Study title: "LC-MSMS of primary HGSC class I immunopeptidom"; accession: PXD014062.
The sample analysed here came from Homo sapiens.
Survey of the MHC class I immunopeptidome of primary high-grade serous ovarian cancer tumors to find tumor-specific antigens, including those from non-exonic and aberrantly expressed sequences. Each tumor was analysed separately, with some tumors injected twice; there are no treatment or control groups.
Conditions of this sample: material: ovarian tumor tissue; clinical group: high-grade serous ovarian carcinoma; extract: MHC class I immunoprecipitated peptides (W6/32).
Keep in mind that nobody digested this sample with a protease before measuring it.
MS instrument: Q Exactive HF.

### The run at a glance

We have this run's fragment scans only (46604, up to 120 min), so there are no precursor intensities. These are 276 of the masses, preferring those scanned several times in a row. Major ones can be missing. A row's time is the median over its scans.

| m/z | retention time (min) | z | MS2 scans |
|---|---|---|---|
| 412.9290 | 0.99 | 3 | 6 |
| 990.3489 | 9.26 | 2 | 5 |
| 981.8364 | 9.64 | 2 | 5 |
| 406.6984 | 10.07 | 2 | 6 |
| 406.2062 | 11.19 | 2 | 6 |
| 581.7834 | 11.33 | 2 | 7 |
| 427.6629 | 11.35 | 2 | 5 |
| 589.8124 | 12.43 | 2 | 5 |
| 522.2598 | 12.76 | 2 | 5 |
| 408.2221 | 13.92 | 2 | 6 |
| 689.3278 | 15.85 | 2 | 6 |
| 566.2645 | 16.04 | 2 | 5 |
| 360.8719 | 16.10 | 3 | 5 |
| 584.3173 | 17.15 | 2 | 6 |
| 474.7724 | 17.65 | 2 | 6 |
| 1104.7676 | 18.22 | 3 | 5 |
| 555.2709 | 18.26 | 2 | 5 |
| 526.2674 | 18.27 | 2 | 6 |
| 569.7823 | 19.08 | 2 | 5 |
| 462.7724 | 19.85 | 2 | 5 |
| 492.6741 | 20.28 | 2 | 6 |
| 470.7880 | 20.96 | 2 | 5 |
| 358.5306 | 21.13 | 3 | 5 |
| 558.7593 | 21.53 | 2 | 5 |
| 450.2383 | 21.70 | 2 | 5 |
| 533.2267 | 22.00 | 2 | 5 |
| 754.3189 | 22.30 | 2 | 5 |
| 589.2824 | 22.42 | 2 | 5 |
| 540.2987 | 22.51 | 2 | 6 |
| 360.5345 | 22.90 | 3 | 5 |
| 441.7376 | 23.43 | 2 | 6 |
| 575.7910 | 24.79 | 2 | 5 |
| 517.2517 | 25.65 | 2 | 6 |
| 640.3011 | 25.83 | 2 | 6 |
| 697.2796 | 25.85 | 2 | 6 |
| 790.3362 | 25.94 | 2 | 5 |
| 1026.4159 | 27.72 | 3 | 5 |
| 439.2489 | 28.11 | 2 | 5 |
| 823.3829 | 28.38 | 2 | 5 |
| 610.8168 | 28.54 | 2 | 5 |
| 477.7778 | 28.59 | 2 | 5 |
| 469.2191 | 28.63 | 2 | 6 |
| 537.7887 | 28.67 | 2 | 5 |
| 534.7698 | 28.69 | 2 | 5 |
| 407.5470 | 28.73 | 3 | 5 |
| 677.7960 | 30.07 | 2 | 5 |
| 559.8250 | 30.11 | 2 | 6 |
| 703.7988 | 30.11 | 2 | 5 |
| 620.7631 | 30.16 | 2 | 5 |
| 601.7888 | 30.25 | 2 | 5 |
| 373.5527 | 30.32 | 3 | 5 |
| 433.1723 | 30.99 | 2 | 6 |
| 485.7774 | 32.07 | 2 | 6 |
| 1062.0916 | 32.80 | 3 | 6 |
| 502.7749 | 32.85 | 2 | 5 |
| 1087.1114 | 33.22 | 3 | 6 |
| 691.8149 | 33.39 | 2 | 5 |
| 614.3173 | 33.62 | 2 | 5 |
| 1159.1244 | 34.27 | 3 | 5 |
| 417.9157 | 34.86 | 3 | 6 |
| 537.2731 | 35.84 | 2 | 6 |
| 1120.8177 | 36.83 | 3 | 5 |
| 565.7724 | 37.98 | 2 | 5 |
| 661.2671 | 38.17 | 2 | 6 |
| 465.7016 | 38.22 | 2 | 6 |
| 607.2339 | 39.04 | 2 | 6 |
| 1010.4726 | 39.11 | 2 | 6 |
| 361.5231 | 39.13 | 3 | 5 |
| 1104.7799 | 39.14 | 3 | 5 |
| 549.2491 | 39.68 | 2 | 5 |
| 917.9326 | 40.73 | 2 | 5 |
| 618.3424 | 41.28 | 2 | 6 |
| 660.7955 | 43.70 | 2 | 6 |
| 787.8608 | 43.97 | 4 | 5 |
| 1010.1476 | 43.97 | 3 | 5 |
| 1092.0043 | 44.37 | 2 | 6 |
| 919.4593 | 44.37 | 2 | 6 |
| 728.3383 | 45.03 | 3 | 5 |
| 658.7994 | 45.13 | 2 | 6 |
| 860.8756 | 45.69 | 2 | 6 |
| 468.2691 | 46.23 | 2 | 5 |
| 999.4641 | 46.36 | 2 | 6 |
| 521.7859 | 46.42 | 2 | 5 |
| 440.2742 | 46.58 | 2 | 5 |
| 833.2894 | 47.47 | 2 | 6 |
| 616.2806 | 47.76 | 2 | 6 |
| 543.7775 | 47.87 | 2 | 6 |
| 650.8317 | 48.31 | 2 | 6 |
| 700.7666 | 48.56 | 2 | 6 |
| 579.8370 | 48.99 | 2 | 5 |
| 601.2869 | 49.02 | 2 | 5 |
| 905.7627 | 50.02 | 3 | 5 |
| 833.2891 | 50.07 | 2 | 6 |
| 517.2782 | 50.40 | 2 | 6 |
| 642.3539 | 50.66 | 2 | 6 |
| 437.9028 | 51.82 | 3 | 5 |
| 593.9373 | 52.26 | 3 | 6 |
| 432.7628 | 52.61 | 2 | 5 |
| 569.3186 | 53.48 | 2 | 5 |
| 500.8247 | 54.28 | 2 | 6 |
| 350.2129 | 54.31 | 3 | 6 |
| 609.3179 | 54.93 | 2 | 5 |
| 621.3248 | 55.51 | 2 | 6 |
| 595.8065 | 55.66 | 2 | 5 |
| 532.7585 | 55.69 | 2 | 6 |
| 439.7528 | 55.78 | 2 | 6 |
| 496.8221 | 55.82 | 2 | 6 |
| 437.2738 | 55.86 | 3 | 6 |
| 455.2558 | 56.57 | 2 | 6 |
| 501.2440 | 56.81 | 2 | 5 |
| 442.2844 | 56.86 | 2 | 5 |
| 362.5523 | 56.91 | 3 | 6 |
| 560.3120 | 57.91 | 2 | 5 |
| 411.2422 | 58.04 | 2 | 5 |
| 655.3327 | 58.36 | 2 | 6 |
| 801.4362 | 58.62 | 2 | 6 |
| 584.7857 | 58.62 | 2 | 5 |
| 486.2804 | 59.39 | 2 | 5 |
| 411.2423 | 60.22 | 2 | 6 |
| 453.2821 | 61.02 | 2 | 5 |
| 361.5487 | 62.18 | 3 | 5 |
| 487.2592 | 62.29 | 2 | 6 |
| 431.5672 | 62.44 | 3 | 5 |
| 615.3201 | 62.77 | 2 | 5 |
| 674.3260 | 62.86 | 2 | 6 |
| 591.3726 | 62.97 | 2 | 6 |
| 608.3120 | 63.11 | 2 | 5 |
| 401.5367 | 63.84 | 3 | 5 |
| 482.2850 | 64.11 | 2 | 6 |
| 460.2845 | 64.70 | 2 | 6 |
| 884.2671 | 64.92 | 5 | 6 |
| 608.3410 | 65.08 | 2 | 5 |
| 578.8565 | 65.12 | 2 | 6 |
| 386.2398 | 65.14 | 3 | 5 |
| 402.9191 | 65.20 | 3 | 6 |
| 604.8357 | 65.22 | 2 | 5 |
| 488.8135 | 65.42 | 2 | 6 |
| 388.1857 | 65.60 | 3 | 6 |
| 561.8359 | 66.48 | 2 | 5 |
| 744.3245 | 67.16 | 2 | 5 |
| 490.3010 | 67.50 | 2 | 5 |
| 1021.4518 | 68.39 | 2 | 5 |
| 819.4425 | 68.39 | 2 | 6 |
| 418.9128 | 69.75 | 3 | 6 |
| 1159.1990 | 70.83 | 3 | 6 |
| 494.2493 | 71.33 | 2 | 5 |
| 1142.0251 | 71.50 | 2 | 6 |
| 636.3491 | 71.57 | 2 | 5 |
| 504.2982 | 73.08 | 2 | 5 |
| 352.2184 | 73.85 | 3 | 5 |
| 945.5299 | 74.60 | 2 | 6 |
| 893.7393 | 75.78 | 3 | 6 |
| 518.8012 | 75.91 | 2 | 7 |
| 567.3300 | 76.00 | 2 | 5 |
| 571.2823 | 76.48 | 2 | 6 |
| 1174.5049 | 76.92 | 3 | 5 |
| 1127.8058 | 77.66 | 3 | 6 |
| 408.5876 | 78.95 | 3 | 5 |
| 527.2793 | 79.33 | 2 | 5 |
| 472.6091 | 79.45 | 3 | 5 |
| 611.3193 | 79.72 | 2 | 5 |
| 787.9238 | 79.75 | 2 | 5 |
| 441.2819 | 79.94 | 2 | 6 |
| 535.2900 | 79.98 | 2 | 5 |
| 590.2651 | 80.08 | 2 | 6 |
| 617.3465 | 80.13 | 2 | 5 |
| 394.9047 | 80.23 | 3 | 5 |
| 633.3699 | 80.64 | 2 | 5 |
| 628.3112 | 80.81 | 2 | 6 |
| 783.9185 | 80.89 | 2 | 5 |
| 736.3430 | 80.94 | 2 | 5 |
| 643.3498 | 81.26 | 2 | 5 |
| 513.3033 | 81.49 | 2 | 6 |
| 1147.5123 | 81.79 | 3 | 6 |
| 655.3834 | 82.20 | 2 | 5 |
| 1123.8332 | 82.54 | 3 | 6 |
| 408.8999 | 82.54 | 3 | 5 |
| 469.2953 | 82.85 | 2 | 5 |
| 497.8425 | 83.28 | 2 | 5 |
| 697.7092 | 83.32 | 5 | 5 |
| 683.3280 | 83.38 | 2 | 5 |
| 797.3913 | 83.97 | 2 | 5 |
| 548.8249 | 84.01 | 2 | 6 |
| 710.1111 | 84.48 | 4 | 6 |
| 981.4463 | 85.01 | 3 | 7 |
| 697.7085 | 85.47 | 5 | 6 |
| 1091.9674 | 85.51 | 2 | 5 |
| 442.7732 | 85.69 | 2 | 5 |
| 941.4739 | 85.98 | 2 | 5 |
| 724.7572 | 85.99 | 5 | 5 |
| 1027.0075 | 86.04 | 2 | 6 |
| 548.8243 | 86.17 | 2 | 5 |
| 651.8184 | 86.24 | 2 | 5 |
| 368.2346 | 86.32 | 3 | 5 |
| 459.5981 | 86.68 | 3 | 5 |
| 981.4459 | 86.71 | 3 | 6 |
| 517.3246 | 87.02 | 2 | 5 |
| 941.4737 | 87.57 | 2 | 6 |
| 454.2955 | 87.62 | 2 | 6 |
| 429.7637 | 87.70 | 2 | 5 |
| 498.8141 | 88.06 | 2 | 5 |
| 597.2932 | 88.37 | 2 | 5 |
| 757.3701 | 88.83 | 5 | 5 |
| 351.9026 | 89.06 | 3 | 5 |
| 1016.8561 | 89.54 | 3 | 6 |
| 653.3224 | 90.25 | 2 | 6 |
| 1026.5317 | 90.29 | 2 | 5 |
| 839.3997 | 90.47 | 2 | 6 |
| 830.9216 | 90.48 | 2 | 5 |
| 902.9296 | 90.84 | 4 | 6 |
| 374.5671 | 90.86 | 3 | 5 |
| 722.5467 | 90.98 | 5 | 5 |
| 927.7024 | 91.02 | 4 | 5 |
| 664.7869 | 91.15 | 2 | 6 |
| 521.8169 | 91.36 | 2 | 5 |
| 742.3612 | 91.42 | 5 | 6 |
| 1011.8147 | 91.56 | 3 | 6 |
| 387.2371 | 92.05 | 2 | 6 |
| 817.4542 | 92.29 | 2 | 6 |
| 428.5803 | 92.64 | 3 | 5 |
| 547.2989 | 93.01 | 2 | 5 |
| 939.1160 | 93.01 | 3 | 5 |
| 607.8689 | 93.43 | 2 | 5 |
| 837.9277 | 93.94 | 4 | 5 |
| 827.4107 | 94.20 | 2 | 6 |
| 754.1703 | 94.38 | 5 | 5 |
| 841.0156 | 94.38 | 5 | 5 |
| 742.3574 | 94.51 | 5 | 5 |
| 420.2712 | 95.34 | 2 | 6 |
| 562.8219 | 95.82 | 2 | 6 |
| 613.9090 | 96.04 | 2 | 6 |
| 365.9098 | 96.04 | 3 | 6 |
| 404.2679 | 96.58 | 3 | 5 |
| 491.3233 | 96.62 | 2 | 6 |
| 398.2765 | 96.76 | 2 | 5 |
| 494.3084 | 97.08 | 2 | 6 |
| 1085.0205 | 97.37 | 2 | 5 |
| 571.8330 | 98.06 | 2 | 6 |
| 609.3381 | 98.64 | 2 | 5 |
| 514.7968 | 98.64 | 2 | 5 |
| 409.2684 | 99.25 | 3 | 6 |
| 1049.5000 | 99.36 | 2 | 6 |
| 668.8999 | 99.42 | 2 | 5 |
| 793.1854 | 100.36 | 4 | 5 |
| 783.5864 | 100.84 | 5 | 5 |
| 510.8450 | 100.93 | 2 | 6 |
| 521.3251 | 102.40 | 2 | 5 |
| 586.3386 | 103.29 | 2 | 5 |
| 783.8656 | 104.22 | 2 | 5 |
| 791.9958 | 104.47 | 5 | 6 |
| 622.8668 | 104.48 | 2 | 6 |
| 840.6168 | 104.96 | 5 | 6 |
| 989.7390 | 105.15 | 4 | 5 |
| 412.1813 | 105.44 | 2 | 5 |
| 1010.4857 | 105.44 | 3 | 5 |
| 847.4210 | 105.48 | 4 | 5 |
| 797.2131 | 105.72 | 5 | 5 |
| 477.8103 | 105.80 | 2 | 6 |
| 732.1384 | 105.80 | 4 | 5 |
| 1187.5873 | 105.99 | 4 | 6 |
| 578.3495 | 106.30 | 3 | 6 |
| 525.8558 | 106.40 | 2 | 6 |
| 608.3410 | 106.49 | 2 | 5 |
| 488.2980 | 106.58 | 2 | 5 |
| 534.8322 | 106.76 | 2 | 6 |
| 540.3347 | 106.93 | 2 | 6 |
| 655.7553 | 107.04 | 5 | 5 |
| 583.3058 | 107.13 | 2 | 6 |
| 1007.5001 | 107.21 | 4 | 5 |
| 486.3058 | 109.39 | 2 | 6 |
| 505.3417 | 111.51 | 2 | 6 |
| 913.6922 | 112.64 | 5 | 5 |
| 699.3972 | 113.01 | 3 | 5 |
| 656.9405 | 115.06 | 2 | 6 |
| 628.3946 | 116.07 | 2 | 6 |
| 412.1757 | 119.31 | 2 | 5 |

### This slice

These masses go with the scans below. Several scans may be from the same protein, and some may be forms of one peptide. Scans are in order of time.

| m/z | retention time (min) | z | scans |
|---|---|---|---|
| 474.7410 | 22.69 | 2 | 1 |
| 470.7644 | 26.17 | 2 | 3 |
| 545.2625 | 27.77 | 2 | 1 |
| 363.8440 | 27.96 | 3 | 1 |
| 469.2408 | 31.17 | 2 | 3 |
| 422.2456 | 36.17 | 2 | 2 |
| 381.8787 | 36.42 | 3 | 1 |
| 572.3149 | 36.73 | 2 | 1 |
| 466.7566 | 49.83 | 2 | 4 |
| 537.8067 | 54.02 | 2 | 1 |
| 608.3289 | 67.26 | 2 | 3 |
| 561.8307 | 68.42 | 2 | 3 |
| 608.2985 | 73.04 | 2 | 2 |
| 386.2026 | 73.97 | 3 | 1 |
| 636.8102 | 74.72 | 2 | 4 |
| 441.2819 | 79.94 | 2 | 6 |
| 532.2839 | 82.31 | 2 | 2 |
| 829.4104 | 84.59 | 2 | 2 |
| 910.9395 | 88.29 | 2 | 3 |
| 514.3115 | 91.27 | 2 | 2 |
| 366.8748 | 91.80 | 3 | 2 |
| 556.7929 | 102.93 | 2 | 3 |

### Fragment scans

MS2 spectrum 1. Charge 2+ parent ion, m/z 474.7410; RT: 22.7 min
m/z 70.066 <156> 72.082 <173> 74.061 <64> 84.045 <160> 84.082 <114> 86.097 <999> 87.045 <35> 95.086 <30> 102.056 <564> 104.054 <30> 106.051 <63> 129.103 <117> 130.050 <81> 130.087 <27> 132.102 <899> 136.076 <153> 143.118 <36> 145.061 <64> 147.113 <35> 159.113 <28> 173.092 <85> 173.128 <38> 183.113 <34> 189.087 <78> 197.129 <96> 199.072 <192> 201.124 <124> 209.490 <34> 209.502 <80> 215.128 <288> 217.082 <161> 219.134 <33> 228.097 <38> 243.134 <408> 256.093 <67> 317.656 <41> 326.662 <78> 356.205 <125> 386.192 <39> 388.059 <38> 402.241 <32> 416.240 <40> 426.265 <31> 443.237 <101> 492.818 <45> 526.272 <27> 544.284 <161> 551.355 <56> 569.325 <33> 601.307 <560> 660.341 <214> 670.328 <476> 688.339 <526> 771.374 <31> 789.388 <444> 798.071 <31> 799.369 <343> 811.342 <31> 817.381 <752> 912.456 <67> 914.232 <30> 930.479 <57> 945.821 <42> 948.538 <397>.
Identified fragments: y1 132.102, b3 356.205, b4 443.237, b5 544.284, b6 601.307, b7 688.339, b8 817.381, y2-H2O 243.134, b5-H2O 526.272, b7-H2O 670.328, b8-H2O 799.369, a7 660.341, a8 789.388, int(GS) 145.061, int(ST) 189.087, int(SE-H2O) 199.072, int(SE) 217.082, imm. T 74.061, imm. E-H2O 84.045, imm. L/I 86.097, imm. E 102.056
Call: RQASTGSEL (0.99)

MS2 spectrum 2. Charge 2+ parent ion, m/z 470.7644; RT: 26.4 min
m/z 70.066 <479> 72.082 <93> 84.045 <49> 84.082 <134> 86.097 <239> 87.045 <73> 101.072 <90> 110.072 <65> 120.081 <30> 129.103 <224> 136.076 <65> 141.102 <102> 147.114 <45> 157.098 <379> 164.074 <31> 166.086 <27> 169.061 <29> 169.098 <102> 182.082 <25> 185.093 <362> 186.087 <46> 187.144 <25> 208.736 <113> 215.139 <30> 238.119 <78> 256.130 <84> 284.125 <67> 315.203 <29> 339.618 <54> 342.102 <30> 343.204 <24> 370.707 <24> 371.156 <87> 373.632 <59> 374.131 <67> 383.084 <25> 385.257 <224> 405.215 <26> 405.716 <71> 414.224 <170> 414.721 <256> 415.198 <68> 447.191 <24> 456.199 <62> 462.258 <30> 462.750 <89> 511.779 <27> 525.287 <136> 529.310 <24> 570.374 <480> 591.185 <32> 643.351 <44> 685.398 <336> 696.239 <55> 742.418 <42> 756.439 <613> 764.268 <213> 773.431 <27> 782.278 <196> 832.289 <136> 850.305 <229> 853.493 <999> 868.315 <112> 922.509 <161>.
Identified fragments: y3 385.257, y5 570.374, y6 685.398, y6++ 343.204, y7 756.439, y8 853.493, b2 185.093, b3 256.130, b4 371.156, b8++ 405.215, b3-H2O 238.119, a2 157.098, int(PA-CO) 141.102, int(PA) 169.098, int(PAD) 284.125, imm. P 70.066, imm. K-NH3 84.082, imm. L/I 86.097
Call: SPADGKPRL (0.99)

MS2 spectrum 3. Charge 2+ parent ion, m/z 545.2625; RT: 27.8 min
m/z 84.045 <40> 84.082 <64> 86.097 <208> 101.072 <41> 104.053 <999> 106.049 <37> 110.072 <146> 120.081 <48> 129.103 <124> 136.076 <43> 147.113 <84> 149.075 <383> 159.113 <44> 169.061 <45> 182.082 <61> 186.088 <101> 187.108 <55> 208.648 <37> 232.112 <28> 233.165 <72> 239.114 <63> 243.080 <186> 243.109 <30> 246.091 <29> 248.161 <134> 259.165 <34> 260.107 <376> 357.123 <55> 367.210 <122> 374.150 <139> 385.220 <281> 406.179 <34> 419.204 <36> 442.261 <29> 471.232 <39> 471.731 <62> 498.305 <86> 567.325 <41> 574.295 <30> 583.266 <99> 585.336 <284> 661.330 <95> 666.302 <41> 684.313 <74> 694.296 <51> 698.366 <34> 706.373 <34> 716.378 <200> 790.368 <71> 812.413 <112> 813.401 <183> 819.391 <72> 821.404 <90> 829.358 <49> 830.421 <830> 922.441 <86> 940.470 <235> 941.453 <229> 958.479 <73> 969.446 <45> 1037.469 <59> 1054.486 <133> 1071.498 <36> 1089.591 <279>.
Identified fragments: y1 147.113, y2 248.161, y3 385.220, y4 498.305, y5 585.336, y6 716.378, y7 830.421, y8 958.479, b2 260.107, b3 374.150, y1-H2O 129.103, y3-H2O 367.210, y5-H2O 567.325, y6-H2O 698.366, y7-H2O 812.413, y7-NH3 813.401, y8-H2O 940.470, y8-NH3 941.453, y8-NH3++ 471.232, b2-NH3 243.080, b3-NH3 357.123, a2 232.112, int(HT) 239.114, int(QN) 243.109, int(NM) 246.091, imm. Q-NH3 84.045, imm. K-NH3 84.082, imm. L/I 86.097, imm. Q 101.072, imm. M 104.053, imm. H 110.072
Call: MQNMSIHTK (0.99)

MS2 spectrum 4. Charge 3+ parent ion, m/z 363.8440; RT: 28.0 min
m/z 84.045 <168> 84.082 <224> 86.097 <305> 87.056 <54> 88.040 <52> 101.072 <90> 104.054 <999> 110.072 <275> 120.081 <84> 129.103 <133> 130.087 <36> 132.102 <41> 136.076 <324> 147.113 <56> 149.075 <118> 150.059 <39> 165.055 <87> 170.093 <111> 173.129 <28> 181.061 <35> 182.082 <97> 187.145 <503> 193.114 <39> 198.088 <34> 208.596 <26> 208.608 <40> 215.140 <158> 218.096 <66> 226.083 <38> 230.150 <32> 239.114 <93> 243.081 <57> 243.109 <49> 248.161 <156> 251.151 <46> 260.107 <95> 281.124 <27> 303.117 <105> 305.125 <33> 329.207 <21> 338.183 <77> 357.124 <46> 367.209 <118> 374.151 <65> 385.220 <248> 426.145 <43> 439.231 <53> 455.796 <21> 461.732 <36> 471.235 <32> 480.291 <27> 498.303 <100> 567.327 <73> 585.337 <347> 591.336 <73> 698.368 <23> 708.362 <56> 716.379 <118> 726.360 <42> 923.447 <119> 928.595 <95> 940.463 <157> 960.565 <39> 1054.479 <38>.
The same neutral mass as scan 3, at another charge and at about the same time. The peaks in common include that scan's b2, b3, y1, y2, y3, y4, y5 and y6.
Identified fragments: y1 147.113, y2 248.161, y3 385.220, y3++ 193.114, y4 498.303, y5 585.337, y6 716.379, b2 260.107, b3 374.151, y1-H2O 129.103, y1-NH3 130.087, y2-H2O 230.150, y3-H2O 367.209, y4-H2O 480.291, y5-H2O 567.327, y6-H2O 698.368, y8-H2O 940.463, y8-NH3++ 471.235, b2-NH3 243.081, b3-NH3 357.124, int(HT) 239.114, int(QN) 243.109, int(IH) 251.151, int(SIH) 338.183, int(SIHT) 439.231, imm. Q-NH3 84.045, imm. K-NH3 84.082, imm. L/I 86.097, imm. N 87.056, imm. Q 101.072, imm. M 104.054, imm. H 110.072
Call: MQNMSIHTK (0.99)

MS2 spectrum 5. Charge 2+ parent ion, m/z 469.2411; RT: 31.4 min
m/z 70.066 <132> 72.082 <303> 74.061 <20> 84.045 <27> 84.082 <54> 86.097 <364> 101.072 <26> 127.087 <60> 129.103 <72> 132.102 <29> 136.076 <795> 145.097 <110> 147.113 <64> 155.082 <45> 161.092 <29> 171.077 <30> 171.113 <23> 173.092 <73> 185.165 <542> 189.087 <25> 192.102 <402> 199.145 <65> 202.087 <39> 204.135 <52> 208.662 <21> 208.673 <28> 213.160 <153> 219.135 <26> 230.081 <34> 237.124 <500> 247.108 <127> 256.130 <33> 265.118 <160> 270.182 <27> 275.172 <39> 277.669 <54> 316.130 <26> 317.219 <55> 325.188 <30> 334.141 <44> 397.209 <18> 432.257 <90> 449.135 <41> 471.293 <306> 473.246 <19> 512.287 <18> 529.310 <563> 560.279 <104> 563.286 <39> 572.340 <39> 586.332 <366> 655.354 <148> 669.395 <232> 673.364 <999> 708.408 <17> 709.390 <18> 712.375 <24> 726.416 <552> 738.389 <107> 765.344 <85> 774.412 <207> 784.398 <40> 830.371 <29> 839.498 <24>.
Identified fragments: y1 132.102, y4 432.257, y5 529.310, y6 586.332, y7 673.364, y8 774.412, b2 265.118, y5-NH3 512.287, y7-H2O 655.354, b2-H2O 247.108, b3-H2O 334.141, a2 237.124, int(GP-CO) 127.087, int(GP) 155.082, int(TS-CO) 161.092, int(TS-H2O) 171.077, int(TS) 189.087, imm. P 70.066, imm. T 74.061, imm. L/I 86.097, imm. Y 136.076
Call: YTSGPGSRI (0.99)
Probable co-eluting peptide: VLGPTPVQK, charge 2, m/z 469.79; its peaks: y1 147.113, b2 213.160, b3 270.182, y2 275.172, y4 471.293, y5 572.340, y6 669.395, y7 726.416, y8 839.498

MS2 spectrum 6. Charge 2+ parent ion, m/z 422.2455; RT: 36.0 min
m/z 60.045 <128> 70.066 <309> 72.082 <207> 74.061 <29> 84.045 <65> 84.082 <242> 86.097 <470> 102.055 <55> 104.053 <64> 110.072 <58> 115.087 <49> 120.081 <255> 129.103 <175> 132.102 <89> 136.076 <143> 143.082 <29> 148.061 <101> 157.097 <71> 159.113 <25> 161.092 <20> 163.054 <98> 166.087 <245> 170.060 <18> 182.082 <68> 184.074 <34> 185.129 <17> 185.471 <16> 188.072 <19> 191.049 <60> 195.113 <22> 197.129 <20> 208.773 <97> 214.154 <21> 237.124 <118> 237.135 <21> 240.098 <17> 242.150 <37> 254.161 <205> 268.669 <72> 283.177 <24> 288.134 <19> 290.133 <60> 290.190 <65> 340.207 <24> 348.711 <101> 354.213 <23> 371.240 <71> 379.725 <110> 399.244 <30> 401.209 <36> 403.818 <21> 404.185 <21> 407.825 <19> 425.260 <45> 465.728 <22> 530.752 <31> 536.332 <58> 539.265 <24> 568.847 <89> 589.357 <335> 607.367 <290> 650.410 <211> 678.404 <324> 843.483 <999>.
Identified fragments: y1 166.087, y2 237.124, b2 254.161, b5 536.332, b5++ 268.669, b6 607.367, b7 678.404, b2-NH3 237.135, b6-H2O 589.357, a7 650.410, parent 843.483, int(PGK) 283.177, int(PGKA) 354.213, imm. P 70.066, imm. K-NH3 84.082, imm. F 120.081
Call: PRPGKAAF (0.60); or none of these (0.40)

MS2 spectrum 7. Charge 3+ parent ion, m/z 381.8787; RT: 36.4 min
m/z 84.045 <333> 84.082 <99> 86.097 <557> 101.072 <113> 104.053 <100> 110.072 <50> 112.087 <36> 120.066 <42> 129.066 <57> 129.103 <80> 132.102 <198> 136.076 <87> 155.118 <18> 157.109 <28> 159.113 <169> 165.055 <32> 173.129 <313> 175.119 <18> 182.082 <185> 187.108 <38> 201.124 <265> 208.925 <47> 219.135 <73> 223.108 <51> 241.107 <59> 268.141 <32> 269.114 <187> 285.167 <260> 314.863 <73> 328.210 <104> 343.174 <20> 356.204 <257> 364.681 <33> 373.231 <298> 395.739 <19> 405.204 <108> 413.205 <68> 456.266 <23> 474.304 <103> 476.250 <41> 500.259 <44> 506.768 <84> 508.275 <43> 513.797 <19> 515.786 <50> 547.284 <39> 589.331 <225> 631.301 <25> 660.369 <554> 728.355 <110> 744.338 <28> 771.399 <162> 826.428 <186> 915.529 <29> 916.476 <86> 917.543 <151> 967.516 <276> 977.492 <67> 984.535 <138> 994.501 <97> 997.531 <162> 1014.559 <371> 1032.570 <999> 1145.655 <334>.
Identified fragments: y1 132.102, y2 219.135, y4 474.304, y5 589.331, y6 660.369, b2 285.167, b3 356.204, b7 826.428, b9++ 506.768, y2-H2O 201.124, y7-NH3 771.399, b2-NH3 268.141, b7-NH3++ 405.204, a3 328.210, int(ADR) 343.174, imm. Q-NH3 84.045, imm. L/I 86.097, imm. Q 101.072, imm. R-NH3 112.087
Call: RQAQADRVSL (0.99)

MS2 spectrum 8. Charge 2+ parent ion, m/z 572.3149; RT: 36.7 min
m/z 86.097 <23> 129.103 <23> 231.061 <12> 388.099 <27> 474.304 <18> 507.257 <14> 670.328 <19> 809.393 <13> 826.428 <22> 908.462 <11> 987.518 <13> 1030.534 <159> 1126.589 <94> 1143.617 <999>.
Identified fragments: y4 474.304, y9 987.518, b6 670.328, b7 826.428, b7-NH3 809.393, b8-NH3 908.462, parent 1143.617, imm. L/I 86.097
Call: RQAQADRVSL (0.90)

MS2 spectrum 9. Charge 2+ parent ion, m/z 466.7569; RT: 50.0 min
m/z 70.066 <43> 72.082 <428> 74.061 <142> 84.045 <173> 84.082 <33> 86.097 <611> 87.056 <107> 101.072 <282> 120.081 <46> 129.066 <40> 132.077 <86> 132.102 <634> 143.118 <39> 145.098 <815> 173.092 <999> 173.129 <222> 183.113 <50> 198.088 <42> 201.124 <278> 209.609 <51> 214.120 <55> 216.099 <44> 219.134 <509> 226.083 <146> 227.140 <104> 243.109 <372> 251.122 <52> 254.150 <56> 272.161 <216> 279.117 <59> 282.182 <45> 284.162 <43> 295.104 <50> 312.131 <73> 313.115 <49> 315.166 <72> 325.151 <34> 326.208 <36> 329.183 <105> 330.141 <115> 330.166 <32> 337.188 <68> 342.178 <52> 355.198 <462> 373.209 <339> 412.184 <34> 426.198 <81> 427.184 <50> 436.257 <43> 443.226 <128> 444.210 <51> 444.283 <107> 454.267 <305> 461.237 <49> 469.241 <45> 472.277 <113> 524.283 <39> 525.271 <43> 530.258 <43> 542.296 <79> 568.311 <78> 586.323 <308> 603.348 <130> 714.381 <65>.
Identified fragments: y1 132.102, y2 219.134, y4 461.237, b2 173.092, b3 272.161, b4 373.209, b5 472.277, b6 586.323, b7 714.381, y2-H2O 201.124, y3-H2O 329.183, y3-NH3 330.166, y4-H2O 443.226, y4-NH3 444.210, y5-H2O 542.296, b3-H2O 254.150, b4-H2O 355.198, b5-H2O 454.267, b6-H2O 568.311, a1 74.061, a2 145.098, a5 444.283, int(QS-H2O) 198.088, int(VN) 214.120, int(QS) 216.099, int(NQ) 243.109, int(NQS-H2O) 312.131, int(TVN) 315.166, int(NQS) 330.141, int(VNQ) 342.178, imm. V 72.082, imm. Q-NH3 84.045, imm. L/I 86.097, imm. N 87.056, imm. Q 101.072
Call: TAVTVNQSL (0.99)

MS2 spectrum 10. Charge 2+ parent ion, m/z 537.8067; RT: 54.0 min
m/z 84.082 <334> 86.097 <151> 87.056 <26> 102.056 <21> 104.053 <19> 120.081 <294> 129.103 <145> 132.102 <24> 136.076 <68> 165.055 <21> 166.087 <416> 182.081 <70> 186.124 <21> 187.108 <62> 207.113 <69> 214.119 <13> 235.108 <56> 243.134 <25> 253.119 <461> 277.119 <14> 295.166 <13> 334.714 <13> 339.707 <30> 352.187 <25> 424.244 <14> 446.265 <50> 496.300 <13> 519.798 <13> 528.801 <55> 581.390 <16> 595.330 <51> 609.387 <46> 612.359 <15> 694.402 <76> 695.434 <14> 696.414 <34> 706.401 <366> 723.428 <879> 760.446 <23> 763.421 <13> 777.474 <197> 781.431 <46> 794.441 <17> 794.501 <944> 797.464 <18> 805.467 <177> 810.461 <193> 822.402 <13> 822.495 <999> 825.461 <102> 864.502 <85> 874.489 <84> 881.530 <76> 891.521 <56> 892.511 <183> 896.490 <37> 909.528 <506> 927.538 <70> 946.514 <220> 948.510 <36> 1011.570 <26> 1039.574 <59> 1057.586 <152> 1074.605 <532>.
Identified fragments: y1 166.087, y2 253.119, y3 352.187, y8 946.514, b4 496.300, b5 609.387, b6 723.428, b7 822.495, b8 909.528, y2-H2O 235.108, b6-NH3 706.401, b7-NH3 805.467, b8-H2O 891.521, b8-H2O++ 446.265, a5 581.390, a6 695.434, a7 794.501, a8 881.530, parent-H2O++ 528.801, parent 1074.605, int(NV-CO) 186.124, int(VS) 187.108, int(NV) 214.119, int(PRNLN) 595.330, int(PRNLNV) 694.402, imm. K-NH3 84.082, imm. L/I 86.097, imm. N 87.056, imm. F 120.081
Call: KPRNLNVSF (0.99)

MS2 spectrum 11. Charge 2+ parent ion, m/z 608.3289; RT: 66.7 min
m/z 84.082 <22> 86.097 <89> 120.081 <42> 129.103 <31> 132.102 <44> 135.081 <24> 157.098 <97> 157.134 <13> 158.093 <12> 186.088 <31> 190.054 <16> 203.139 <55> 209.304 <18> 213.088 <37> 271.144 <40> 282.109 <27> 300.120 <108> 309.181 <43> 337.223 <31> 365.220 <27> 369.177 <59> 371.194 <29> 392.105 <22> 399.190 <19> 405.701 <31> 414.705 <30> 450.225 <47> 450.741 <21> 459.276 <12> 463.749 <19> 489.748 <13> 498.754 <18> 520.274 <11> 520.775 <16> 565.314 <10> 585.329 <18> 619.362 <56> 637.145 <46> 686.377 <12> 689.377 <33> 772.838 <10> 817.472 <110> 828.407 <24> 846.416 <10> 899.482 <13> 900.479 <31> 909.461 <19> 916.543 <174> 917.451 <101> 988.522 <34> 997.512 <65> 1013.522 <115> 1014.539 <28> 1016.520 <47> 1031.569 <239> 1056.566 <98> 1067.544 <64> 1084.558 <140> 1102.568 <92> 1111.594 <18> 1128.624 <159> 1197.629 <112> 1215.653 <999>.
Identified fragments: y1 132.102, y2 203.139, y6 689.377, y7 817.472, y8 916.543, y9 1031.569, y10 1128.624, b3 300.120, b4 399.190, b8 899.482, b9 1013.522, b10 1084.558, y9-NH3 1014.539, y10-NH3 1111.594, b3-H2O 282.109, b9-NH3++ 498.754, a2 157.098, a4 371.194, a10 1056.566, parent 1215.653, imm. K-NH3 84.082, imm. L/I 86.097
Call: SPDVKRCLNAL (0.99)

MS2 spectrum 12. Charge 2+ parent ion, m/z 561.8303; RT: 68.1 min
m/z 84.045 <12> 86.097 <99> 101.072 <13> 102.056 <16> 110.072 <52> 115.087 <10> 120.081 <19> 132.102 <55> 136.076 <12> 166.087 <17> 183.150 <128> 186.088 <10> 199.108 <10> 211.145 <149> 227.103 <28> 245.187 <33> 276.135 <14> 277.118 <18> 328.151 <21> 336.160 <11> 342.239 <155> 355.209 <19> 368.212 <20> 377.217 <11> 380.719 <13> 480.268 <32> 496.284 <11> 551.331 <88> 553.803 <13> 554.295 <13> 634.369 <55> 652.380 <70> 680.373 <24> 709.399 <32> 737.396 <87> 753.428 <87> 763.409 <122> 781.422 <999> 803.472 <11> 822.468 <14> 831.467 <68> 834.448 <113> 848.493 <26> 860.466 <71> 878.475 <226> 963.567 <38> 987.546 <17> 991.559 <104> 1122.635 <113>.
Identified fragments: y1 132.102, y2 245.187, y3 342.239, b2 199.108, b3 355.209, b5 551.331, b6 652.380, b7 781.422, b8 878.475, b9 991.559, b9++ 496.284, b6-H2O 634.369, b7-H2O 763.409, b8-H2O 860.466, a7 753.428, a9 963.567, int(PL-CO) 183.150, int(PL) 211.145, int(EP) 227.103, int(TEP) 328.151, int(PRPVTE) 680.373, imm. E-H2O 84.045, imm. L/I 86.097, imm. E 102.056
Call: TPRPVTEPLL (0.99)

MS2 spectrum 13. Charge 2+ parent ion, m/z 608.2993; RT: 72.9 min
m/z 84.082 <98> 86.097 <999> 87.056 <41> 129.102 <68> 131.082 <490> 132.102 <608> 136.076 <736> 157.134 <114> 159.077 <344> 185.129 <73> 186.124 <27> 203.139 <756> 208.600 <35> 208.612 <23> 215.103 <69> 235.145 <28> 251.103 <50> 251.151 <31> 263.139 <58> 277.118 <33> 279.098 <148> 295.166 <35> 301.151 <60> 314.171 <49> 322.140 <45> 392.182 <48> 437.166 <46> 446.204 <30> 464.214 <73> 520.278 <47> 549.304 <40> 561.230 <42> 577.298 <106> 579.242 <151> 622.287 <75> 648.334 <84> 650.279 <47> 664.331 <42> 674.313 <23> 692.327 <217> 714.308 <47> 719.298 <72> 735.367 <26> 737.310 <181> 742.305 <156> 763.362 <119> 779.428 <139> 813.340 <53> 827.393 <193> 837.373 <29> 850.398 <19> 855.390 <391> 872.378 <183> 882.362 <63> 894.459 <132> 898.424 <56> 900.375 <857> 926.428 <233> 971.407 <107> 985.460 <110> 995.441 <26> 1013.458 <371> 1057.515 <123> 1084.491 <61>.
Identified fragments: y1 132.102, y2 203.139, y7 779.428, y8 894.459, y9 1057.515, b2 159.077, b3 322.140, b4 437.166, b6 622.287, b7 737.310, b8 900.375, b9 1013.458, b10 1084.491, y2-H2O 185.129, b7-H2O 719.298, b8-H2O 882.362, b9-H2O 995.441, a2 131.082, a8 872.378, a9 985.460, int(GK) 186.124, int(YD-CO) 251.103, int(YD) 279.098, int(DGK) 301.151, int(DYI) 392.182, int(YDGK) 464.214, int(KDYI) 520.278, imm. K-NH3 84.082, imm. L/I 86.097, imm. Y 136.076
Call: SAYDGKDYIAL (0.99)

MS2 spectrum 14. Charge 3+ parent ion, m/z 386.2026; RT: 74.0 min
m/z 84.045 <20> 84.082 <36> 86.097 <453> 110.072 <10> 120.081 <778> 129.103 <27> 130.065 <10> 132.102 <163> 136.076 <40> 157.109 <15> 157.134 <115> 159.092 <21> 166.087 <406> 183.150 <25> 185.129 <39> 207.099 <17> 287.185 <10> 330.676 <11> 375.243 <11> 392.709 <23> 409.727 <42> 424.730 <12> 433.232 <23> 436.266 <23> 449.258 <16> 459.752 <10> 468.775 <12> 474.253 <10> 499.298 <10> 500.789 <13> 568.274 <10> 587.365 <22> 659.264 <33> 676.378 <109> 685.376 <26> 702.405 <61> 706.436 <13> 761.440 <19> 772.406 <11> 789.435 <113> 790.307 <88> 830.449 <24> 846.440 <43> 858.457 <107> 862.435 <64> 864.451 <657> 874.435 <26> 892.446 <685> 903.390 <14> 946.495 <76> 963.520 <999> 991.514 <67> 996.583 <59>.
Identified fragments: y1 166.087, b4++ 287.185, b5 702.405, b6 789.435, b7 892.446, b8 991.514, b5-NH3 685.376, b6-NH3 772.406, b7-H2O 874.435, a6 761.440, a7 864.451, a8 963.520, imm. E-H2O 84.045, imm. L/I 86.097, imm. F 120.081
Call: RLFRESCVF (0.99)

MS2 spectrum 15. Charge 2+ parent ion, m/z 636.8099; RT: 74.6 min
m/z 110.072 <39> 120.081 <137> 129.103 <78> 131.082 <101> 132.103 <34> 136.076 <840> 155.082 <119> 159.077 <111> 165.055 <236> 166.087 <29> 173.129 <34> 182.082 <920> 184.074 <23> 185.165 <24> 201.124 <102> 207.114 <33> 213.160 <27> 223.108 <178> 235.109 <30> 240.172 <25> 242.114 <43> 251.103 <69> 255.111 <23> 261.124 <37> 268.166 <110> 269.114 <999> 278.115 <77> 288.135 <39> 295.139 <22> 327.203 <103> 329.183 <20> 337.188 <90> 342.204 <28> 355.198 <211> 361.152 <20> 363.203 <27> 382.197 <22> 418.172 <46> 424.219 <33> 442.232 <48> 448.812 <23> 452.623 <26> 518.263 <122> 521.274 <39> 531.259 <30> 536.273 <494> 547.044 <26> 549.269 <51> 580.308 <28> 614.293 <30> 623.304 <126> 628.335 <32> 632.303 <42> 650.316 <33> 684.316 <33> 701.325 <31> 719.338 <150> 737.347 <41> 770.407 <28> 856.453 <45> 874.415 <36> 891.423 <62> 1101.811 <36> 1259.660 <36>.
Identified fragments: y1 182.082, y2 269.114, y3 382.197, y5 536.273, y6 623.304, b2 159.077, b6 549.269, b7 650.316, b8 737.347, b10 891.423, y2-H2O 251.103, y5-H2O 518.263, b4-H2O 361.152, b5-H2O 418.172, b6-H2O 531.259, b7-H2O 632.303, b8-H2O 719.338, a2 131.082, a6 521.274, int(PG) 155.082, int(LS-CO) 173.129, int(LS) 201.124, int(AY-CO) 207.114, int(AY) 235.109, int(SPG) 242.114, int(PGL) 268.166, int(YGG) 278.115, int(GGLT) 329.183, int(SPGL) 355.198, imm. Y 136.076
Call: SAYGGLTSPGLSY (0.99)

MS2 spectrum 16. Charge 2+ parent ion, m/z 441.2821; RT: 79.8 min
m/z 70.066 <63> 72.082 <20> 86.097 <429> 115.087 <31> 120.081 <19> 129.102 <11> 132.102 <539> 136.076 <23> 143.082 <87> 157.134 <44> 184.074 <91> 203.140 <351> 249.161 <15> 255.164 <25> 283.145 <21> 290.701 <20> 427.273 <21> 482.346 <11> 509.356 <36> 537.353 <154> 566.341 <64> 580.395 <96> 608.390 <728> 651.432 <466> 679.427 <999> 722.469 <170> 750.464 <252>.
Identified fragments: y1 132.102, y2 203.140, b5 537.353, b6 608.390, b7 679.427, b8 750.464, a5 509.356, a6 580.395, a7 651.432, a8 722.469, int(AA-CO) 115.087, int(AA) 143.082, imm. P 70.066, imm. L/I 86.097
Call: RLGPLAAAL (0.70); or LVRAPAAAL (0.05); or none of these (0.25)
The fragments do not clearly separate these candidates.

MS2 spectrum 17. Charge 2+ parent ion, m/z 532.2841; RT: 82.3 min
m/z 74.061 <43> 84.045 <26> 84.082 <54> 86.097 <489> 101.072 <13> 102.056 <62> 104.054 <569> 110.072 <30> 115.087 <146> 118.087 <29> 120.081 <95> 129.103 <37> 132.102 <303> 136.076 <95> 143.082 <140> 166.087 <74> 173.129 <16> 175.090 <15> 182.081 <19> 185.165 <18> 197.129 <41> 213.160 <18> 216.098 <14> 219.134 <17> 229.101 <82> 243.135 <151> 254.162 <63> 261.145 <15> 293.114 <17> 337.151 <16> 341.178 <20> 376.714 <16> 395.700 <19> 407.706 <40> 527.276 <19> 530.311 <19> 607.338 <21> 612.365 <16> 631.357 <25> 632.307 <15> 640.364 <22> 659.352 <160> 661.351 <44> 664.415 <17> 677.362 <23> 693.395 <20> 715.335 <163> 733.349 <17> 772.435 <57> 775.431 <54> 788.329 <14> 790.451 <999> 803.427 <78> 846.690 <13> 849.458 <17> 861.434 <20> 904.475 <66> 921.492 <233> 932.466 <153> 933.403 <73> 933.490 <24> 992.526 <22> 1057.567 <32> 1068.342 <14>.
Identified fragments: y1 132.102, y2 261.145, y5 693.395, y6 790.451, y7 921.492, y8 992.526, b2 143.082, b5 527.276, b6 640.364, b7 803.427, b8 932.466, y2-H2O 243.135, y6-H2O 772.435, a2 115.087, a6 612.365, a7 775.431, a8 904.475, int(MP) 229.101, int(PR) 254.162, int(YE) 293.114, int(PRIY) 530.311, int(PRIYE) 659.352, imm. E-H2O 84.045, imm. L/I 86.097, imm. E 102.056, imm. M 104.054, imm. Y 136.076
Call: AAMPRIYEL (0.99)

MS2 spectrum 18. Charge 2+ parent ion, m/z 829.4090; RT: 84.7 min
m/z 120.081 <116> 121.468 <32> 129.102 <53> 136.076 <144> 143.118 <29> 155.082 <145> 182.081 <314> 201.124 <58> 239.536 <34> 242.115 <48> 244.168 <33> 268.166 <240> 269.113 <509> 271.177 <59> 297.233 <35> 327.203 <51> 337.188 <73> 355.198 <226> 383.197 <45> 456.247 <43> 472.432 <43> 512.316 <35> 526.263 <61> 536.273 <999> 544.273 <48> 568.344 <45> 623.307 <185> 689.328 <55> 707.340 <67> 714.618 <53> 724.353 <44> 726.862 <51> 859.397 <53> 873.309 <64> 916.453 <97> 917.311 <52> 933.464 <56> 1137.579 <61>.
Against scan 15, this peptide measures about 385.20 Da heavier. Shared peaks include that scan's y1, y2, y5 and y6. Moved by the same mass: that scan's b2 to 544.273 (b7 here).
Identified fragments: y1 182.081, y2 269.113, y5 536.273, y6 623.307, y7 724.353, b7 544.273, b8 707.340, y10-H2O 933.464, b7-H2O 526.263, b8-H2O 689.328, b11-H2O 916.453, int(PG) 155.082, int(LS) 201.124, int(SPG) 242.115, int(PGL) 268.166, int(SPGL) 355.198, imm. Y 136.076
Call: AGGLSSAYGGLTSPGLSY (0.90)

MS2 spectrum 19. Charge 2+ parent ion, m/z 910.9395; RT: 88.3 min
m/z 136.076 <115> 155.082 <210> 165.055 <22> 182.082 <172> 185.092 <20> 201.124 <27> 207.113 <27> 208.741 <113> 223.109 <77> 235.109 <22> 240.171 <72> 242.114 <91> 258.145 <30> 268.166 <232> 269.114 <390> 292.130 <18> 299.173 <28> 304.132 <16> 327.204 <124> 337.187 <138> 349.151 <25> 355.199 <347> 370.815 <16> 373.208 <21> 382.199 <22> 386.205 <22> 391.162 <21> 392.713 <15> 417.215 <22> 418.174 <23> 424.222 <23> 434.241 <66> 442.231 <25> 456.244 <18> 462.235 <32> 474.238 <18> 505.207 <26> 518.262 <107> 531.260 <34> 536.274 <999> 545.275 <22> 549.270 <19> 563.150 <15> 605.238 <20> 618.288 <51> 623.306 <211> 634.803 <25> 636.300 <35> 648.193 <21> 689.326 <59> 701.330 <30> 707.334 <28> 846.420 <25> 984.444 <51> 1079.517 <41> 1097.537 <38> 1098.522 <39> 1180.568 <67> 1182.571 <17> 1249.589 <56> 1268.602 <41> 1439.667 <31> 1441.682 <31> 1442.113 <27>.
Compared with scan 18, the neutral mass is about 163.06 Da heavier. Recurring here: scan 18's y1, y2, y5 and y6. Shifted by that mass: that scan's b7 to 707.334 (b8 here).
Identified fragments: y1 182.082, y2 269.114, y3 382.199, y5 536.274, y6 623.306, b2 235.109, b3 292.130, b4 349.151, b5 462.235, b6 549.270, b7 636.300, b8 707.334, b11 984.444, b12 1097.537, y5-H2O 518.262, b6-H2O 531.260, b7-H2O 618.288, b8-H2O 689.326, b12-H2O 1079.517, b13-H2O 1180.568, a2 207.113, a5 434.241, int(PG) 155.082, int(SP) 185.092, int(LS) 201.124, int(SPG) 242.114, int(GLS) 258.145, int(PGL) 268.166, int(AGGL) 299.173, int(SPGL) 355.199, imm. Y 136.076
Call: YAGGLSSAYGGLTSPGLSY (0.99)

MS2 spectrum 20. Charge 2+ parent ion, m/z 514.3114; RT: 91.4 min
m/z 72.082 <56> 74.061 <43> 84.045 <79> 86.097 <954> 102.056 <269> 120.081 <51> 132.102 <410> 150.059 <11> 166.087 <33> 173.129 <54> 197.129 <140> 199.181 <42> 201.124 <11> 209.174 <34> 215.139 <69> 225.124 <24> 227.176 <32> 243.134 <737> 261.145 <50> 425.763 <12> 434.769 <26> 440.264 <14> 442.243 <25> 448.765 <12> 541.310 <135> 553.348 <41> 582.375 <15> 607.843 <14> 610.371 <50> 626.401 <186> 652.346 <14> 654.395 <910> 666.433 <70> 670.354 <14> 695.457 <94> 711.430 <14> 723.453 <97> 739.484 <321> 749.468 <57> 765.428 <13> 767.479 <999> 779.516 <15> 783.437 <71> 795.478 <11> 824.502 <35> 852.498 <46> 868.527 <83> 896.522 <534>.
Identified fragments: y1 132.102, y2 261.145, b4 442.243, b5 541.310, b6 654.395, b7 767.479, b8 896.522, b8++ 448.765, y2-H2O 243.134, b7-H2O 749.468, a1 74.061, a6 626.401, a7 739.484, a8 868.527, int(LL-CO) 199.181, int(LL) 227.176, int(PRSV) 440.264, int(PRSVL) 553.348, int(PRSVLL) 666.433, imm. V 72.082, imm. E-H2O 84.045, imm. L/I 86.097, imm. E 102.056
Call: TPRSVLLEL (0.99)

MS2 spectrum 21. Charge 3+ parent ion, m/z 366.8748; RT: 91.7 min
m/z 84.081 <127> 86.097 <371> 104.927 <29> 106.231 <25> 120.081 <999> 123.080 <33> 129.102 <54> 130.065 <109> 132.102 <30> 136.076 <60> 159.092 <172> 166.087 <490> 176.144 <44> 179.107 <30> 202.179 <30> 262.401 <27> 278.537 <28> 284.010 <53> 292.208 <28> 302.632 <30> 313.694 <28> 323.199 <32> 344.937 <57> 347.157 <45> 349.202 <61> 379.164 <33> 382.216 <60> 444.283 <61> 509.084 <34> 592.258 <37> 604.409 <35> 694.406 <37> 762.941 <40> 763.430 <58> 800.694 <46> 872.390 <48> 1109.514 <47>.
Identified fragments: y1 166.087, b6 763.430, b6++ 382.216, imm. K-NH3 84.081, imm. L/I 86.097, imm. F 120.081, imm. W 159.092
Call: KPHTLWVAF (0.80); or none of these (0.20)

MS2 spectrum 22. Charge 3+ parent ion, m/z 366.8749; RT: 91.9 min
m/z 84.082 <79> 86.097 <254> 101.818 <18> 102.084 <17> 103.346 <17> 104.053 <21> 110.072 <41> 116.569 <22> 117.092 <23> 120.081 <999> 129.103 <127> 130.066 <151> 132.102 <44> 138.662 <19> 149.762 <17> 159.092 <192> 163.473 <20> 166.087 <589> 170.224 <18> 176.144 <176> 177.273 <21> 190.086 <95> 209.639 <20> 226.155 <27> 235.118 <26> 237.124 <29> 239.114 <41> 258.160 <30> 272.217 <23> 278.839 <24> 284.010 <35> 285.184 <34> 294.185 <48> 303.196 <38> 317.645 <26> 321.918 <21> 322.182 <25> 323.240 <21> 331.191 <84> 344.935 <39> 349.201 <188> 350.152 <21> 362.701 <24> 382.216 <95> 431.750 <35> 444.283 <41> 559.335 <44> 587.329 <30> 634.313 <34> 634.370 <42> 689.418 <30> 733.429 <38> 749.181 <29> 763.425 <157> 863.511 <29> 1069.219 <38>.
Identified fragments: y1 166.087, y2 237.124, b2 226.155, b6 763.425, b6++ 382.216, b7++ 431.750, b5-H2O 559.335, int(PH) 235.118, int(HT) 239.114, imm. K-NH3 84.082, imm. L/I 86.097, imm. H 110.072, imm. F 120.081, imm. W 159.092
Call: KPHTLWVAF (0.99)

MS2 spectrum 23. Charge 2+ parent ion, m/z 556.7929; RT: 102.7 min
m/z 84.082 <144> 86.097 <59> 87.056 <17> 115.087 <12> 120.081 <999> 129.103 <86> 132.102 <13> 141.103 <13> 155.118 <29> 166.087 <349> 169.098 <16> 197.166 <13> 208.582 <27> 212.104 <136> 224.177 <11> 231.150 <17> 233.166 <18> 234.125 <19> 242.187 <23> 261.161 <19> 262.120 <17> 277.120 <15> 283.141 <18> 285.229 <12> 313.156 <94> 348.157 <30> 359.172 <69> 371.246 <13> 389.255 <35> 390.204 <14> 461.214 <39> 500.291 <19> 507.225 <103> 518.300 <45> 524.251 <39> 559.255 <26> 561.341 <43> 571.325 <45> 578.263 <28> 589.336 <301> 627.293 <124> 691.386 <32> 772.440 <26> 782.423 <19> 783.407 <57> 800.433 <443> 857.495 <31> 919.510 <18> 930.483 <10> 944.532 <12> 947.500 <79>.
Identified fragments: y1 166.087, y2 313.156, y4 524.251, b2 242.187, b3 389.255, b4 518.300, b5 589.336, b7 800.433, b8 947.500, y4-NH3 507.225, y5-NH3 578.263, b2-H2O 224.177, b3-H2O 371.246, b4-H2O 500.291, b5-H2O 571.325, b7-H2O 782.423, b7-NH3 783.407, b8-NH3 930.483, a5 561.341, a7 772.440, a8 919.510, int(AP-CO) 141.103, int(AP) 169.098, int(PN) 212.104, int(LF-CO) 233.166, int(NF-CO) 234.125, int(LF) 261.161, int(NF) 262.120, int(FE) 277.120, int(APN) 283.141, int(FEA) 348.157, int(PNF) 359.172, int(LFE) 390.204, imm. K-NH3 84.082, imm. L/I 86.097, imm. N 87.056, imm. F 120.081
Call: KLFEAPNFF (0.99)

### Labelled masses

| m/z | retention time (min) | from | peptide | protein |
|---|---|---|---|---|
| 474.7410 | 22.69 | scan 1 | RQASTGSEL | SASH3 |
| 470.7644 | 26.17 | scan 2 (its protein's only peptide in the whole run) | SPADGKPRL | ANK3 (rests on one peptide) |
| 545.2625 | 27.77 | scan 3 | MQNMSIHTK | KRT8 (or a close relative) |
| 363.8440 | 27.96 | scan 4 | MQNMSIHTK | KRT8 (or a close relative) |
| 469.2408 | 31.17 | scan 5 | YTSGPGSRI | KRT8 (or a close relative) |
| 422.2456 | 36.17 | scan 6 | PRPGKAAF (uncertain) | KDM4B, if the peptide is right |
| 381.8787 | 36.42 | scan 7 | RQAQADRVSL | HLA-C |
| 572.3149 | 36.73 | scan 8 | RQAQADRVSL | HLA-C |
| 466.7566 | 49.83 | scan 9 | TAVTVNQSL | KRT8 (or a close relative) |
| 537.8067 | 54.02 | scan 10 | KPRNLNVSF | PLXND1 |
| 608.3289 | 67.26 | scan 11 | SPDVKRCLNAL | HDGFL2 |
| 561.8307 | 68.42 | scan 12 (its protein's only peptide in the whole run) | TPRPVTEPLL | FAAH2 (rests on one peptide) |
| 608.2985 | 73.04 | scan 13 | SAYDGKDYIAL | HLA-C |
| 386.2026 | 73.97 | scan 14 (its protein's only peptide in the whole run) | RLFRESCVF | CTDSP1 (or a close relative) (rests on one peptide) |
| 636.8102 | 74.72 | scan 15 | SAYGGLTSPGLSY | KRT8 (or a close relative) |
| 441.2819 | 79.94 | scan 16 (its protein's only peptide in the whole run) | RLGPLAAAL (uncertain) | WFDC2, if the peptide is right (rests on one peptide) |
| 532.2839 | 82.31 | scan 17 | AAMPRIYEL | FH |
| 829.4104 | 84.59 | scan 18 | AGGLSSAYGGLTSPGLSY | KRT8 (or a close relative) |
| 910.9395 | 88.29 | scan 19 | YAGGLSSAYGGLTSPGLSY | KRT8 (or a close relative) |
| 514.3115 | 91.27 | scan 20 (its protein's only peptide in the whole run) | TPRSVLLEL | PLEKHS1 (rests on one peptide) |
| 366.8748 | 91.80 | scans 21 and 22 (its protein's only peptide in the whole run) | KPHTLWVAF | XAB2 (rests on one peptide) |
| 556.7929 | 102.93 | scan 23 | KLFEAPNFF | PAPOLA |

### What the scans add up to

- Scans 3, 4, 5, 9, 15, 18 and 19: 6 peptides of Keratin, type II cytoskeletal 8 (KRT8, P05787). These scans cover residues 25-33, 64-72, 406-414 and 419-437 of its 483 residues.
- Scans 7, 8 and 13: 2 peptides of HLA class I histocompatibility antigen, C alpha chain (HLA-C, P10321). These scans cover residues 93-102 and 140-150 of its 366 residues.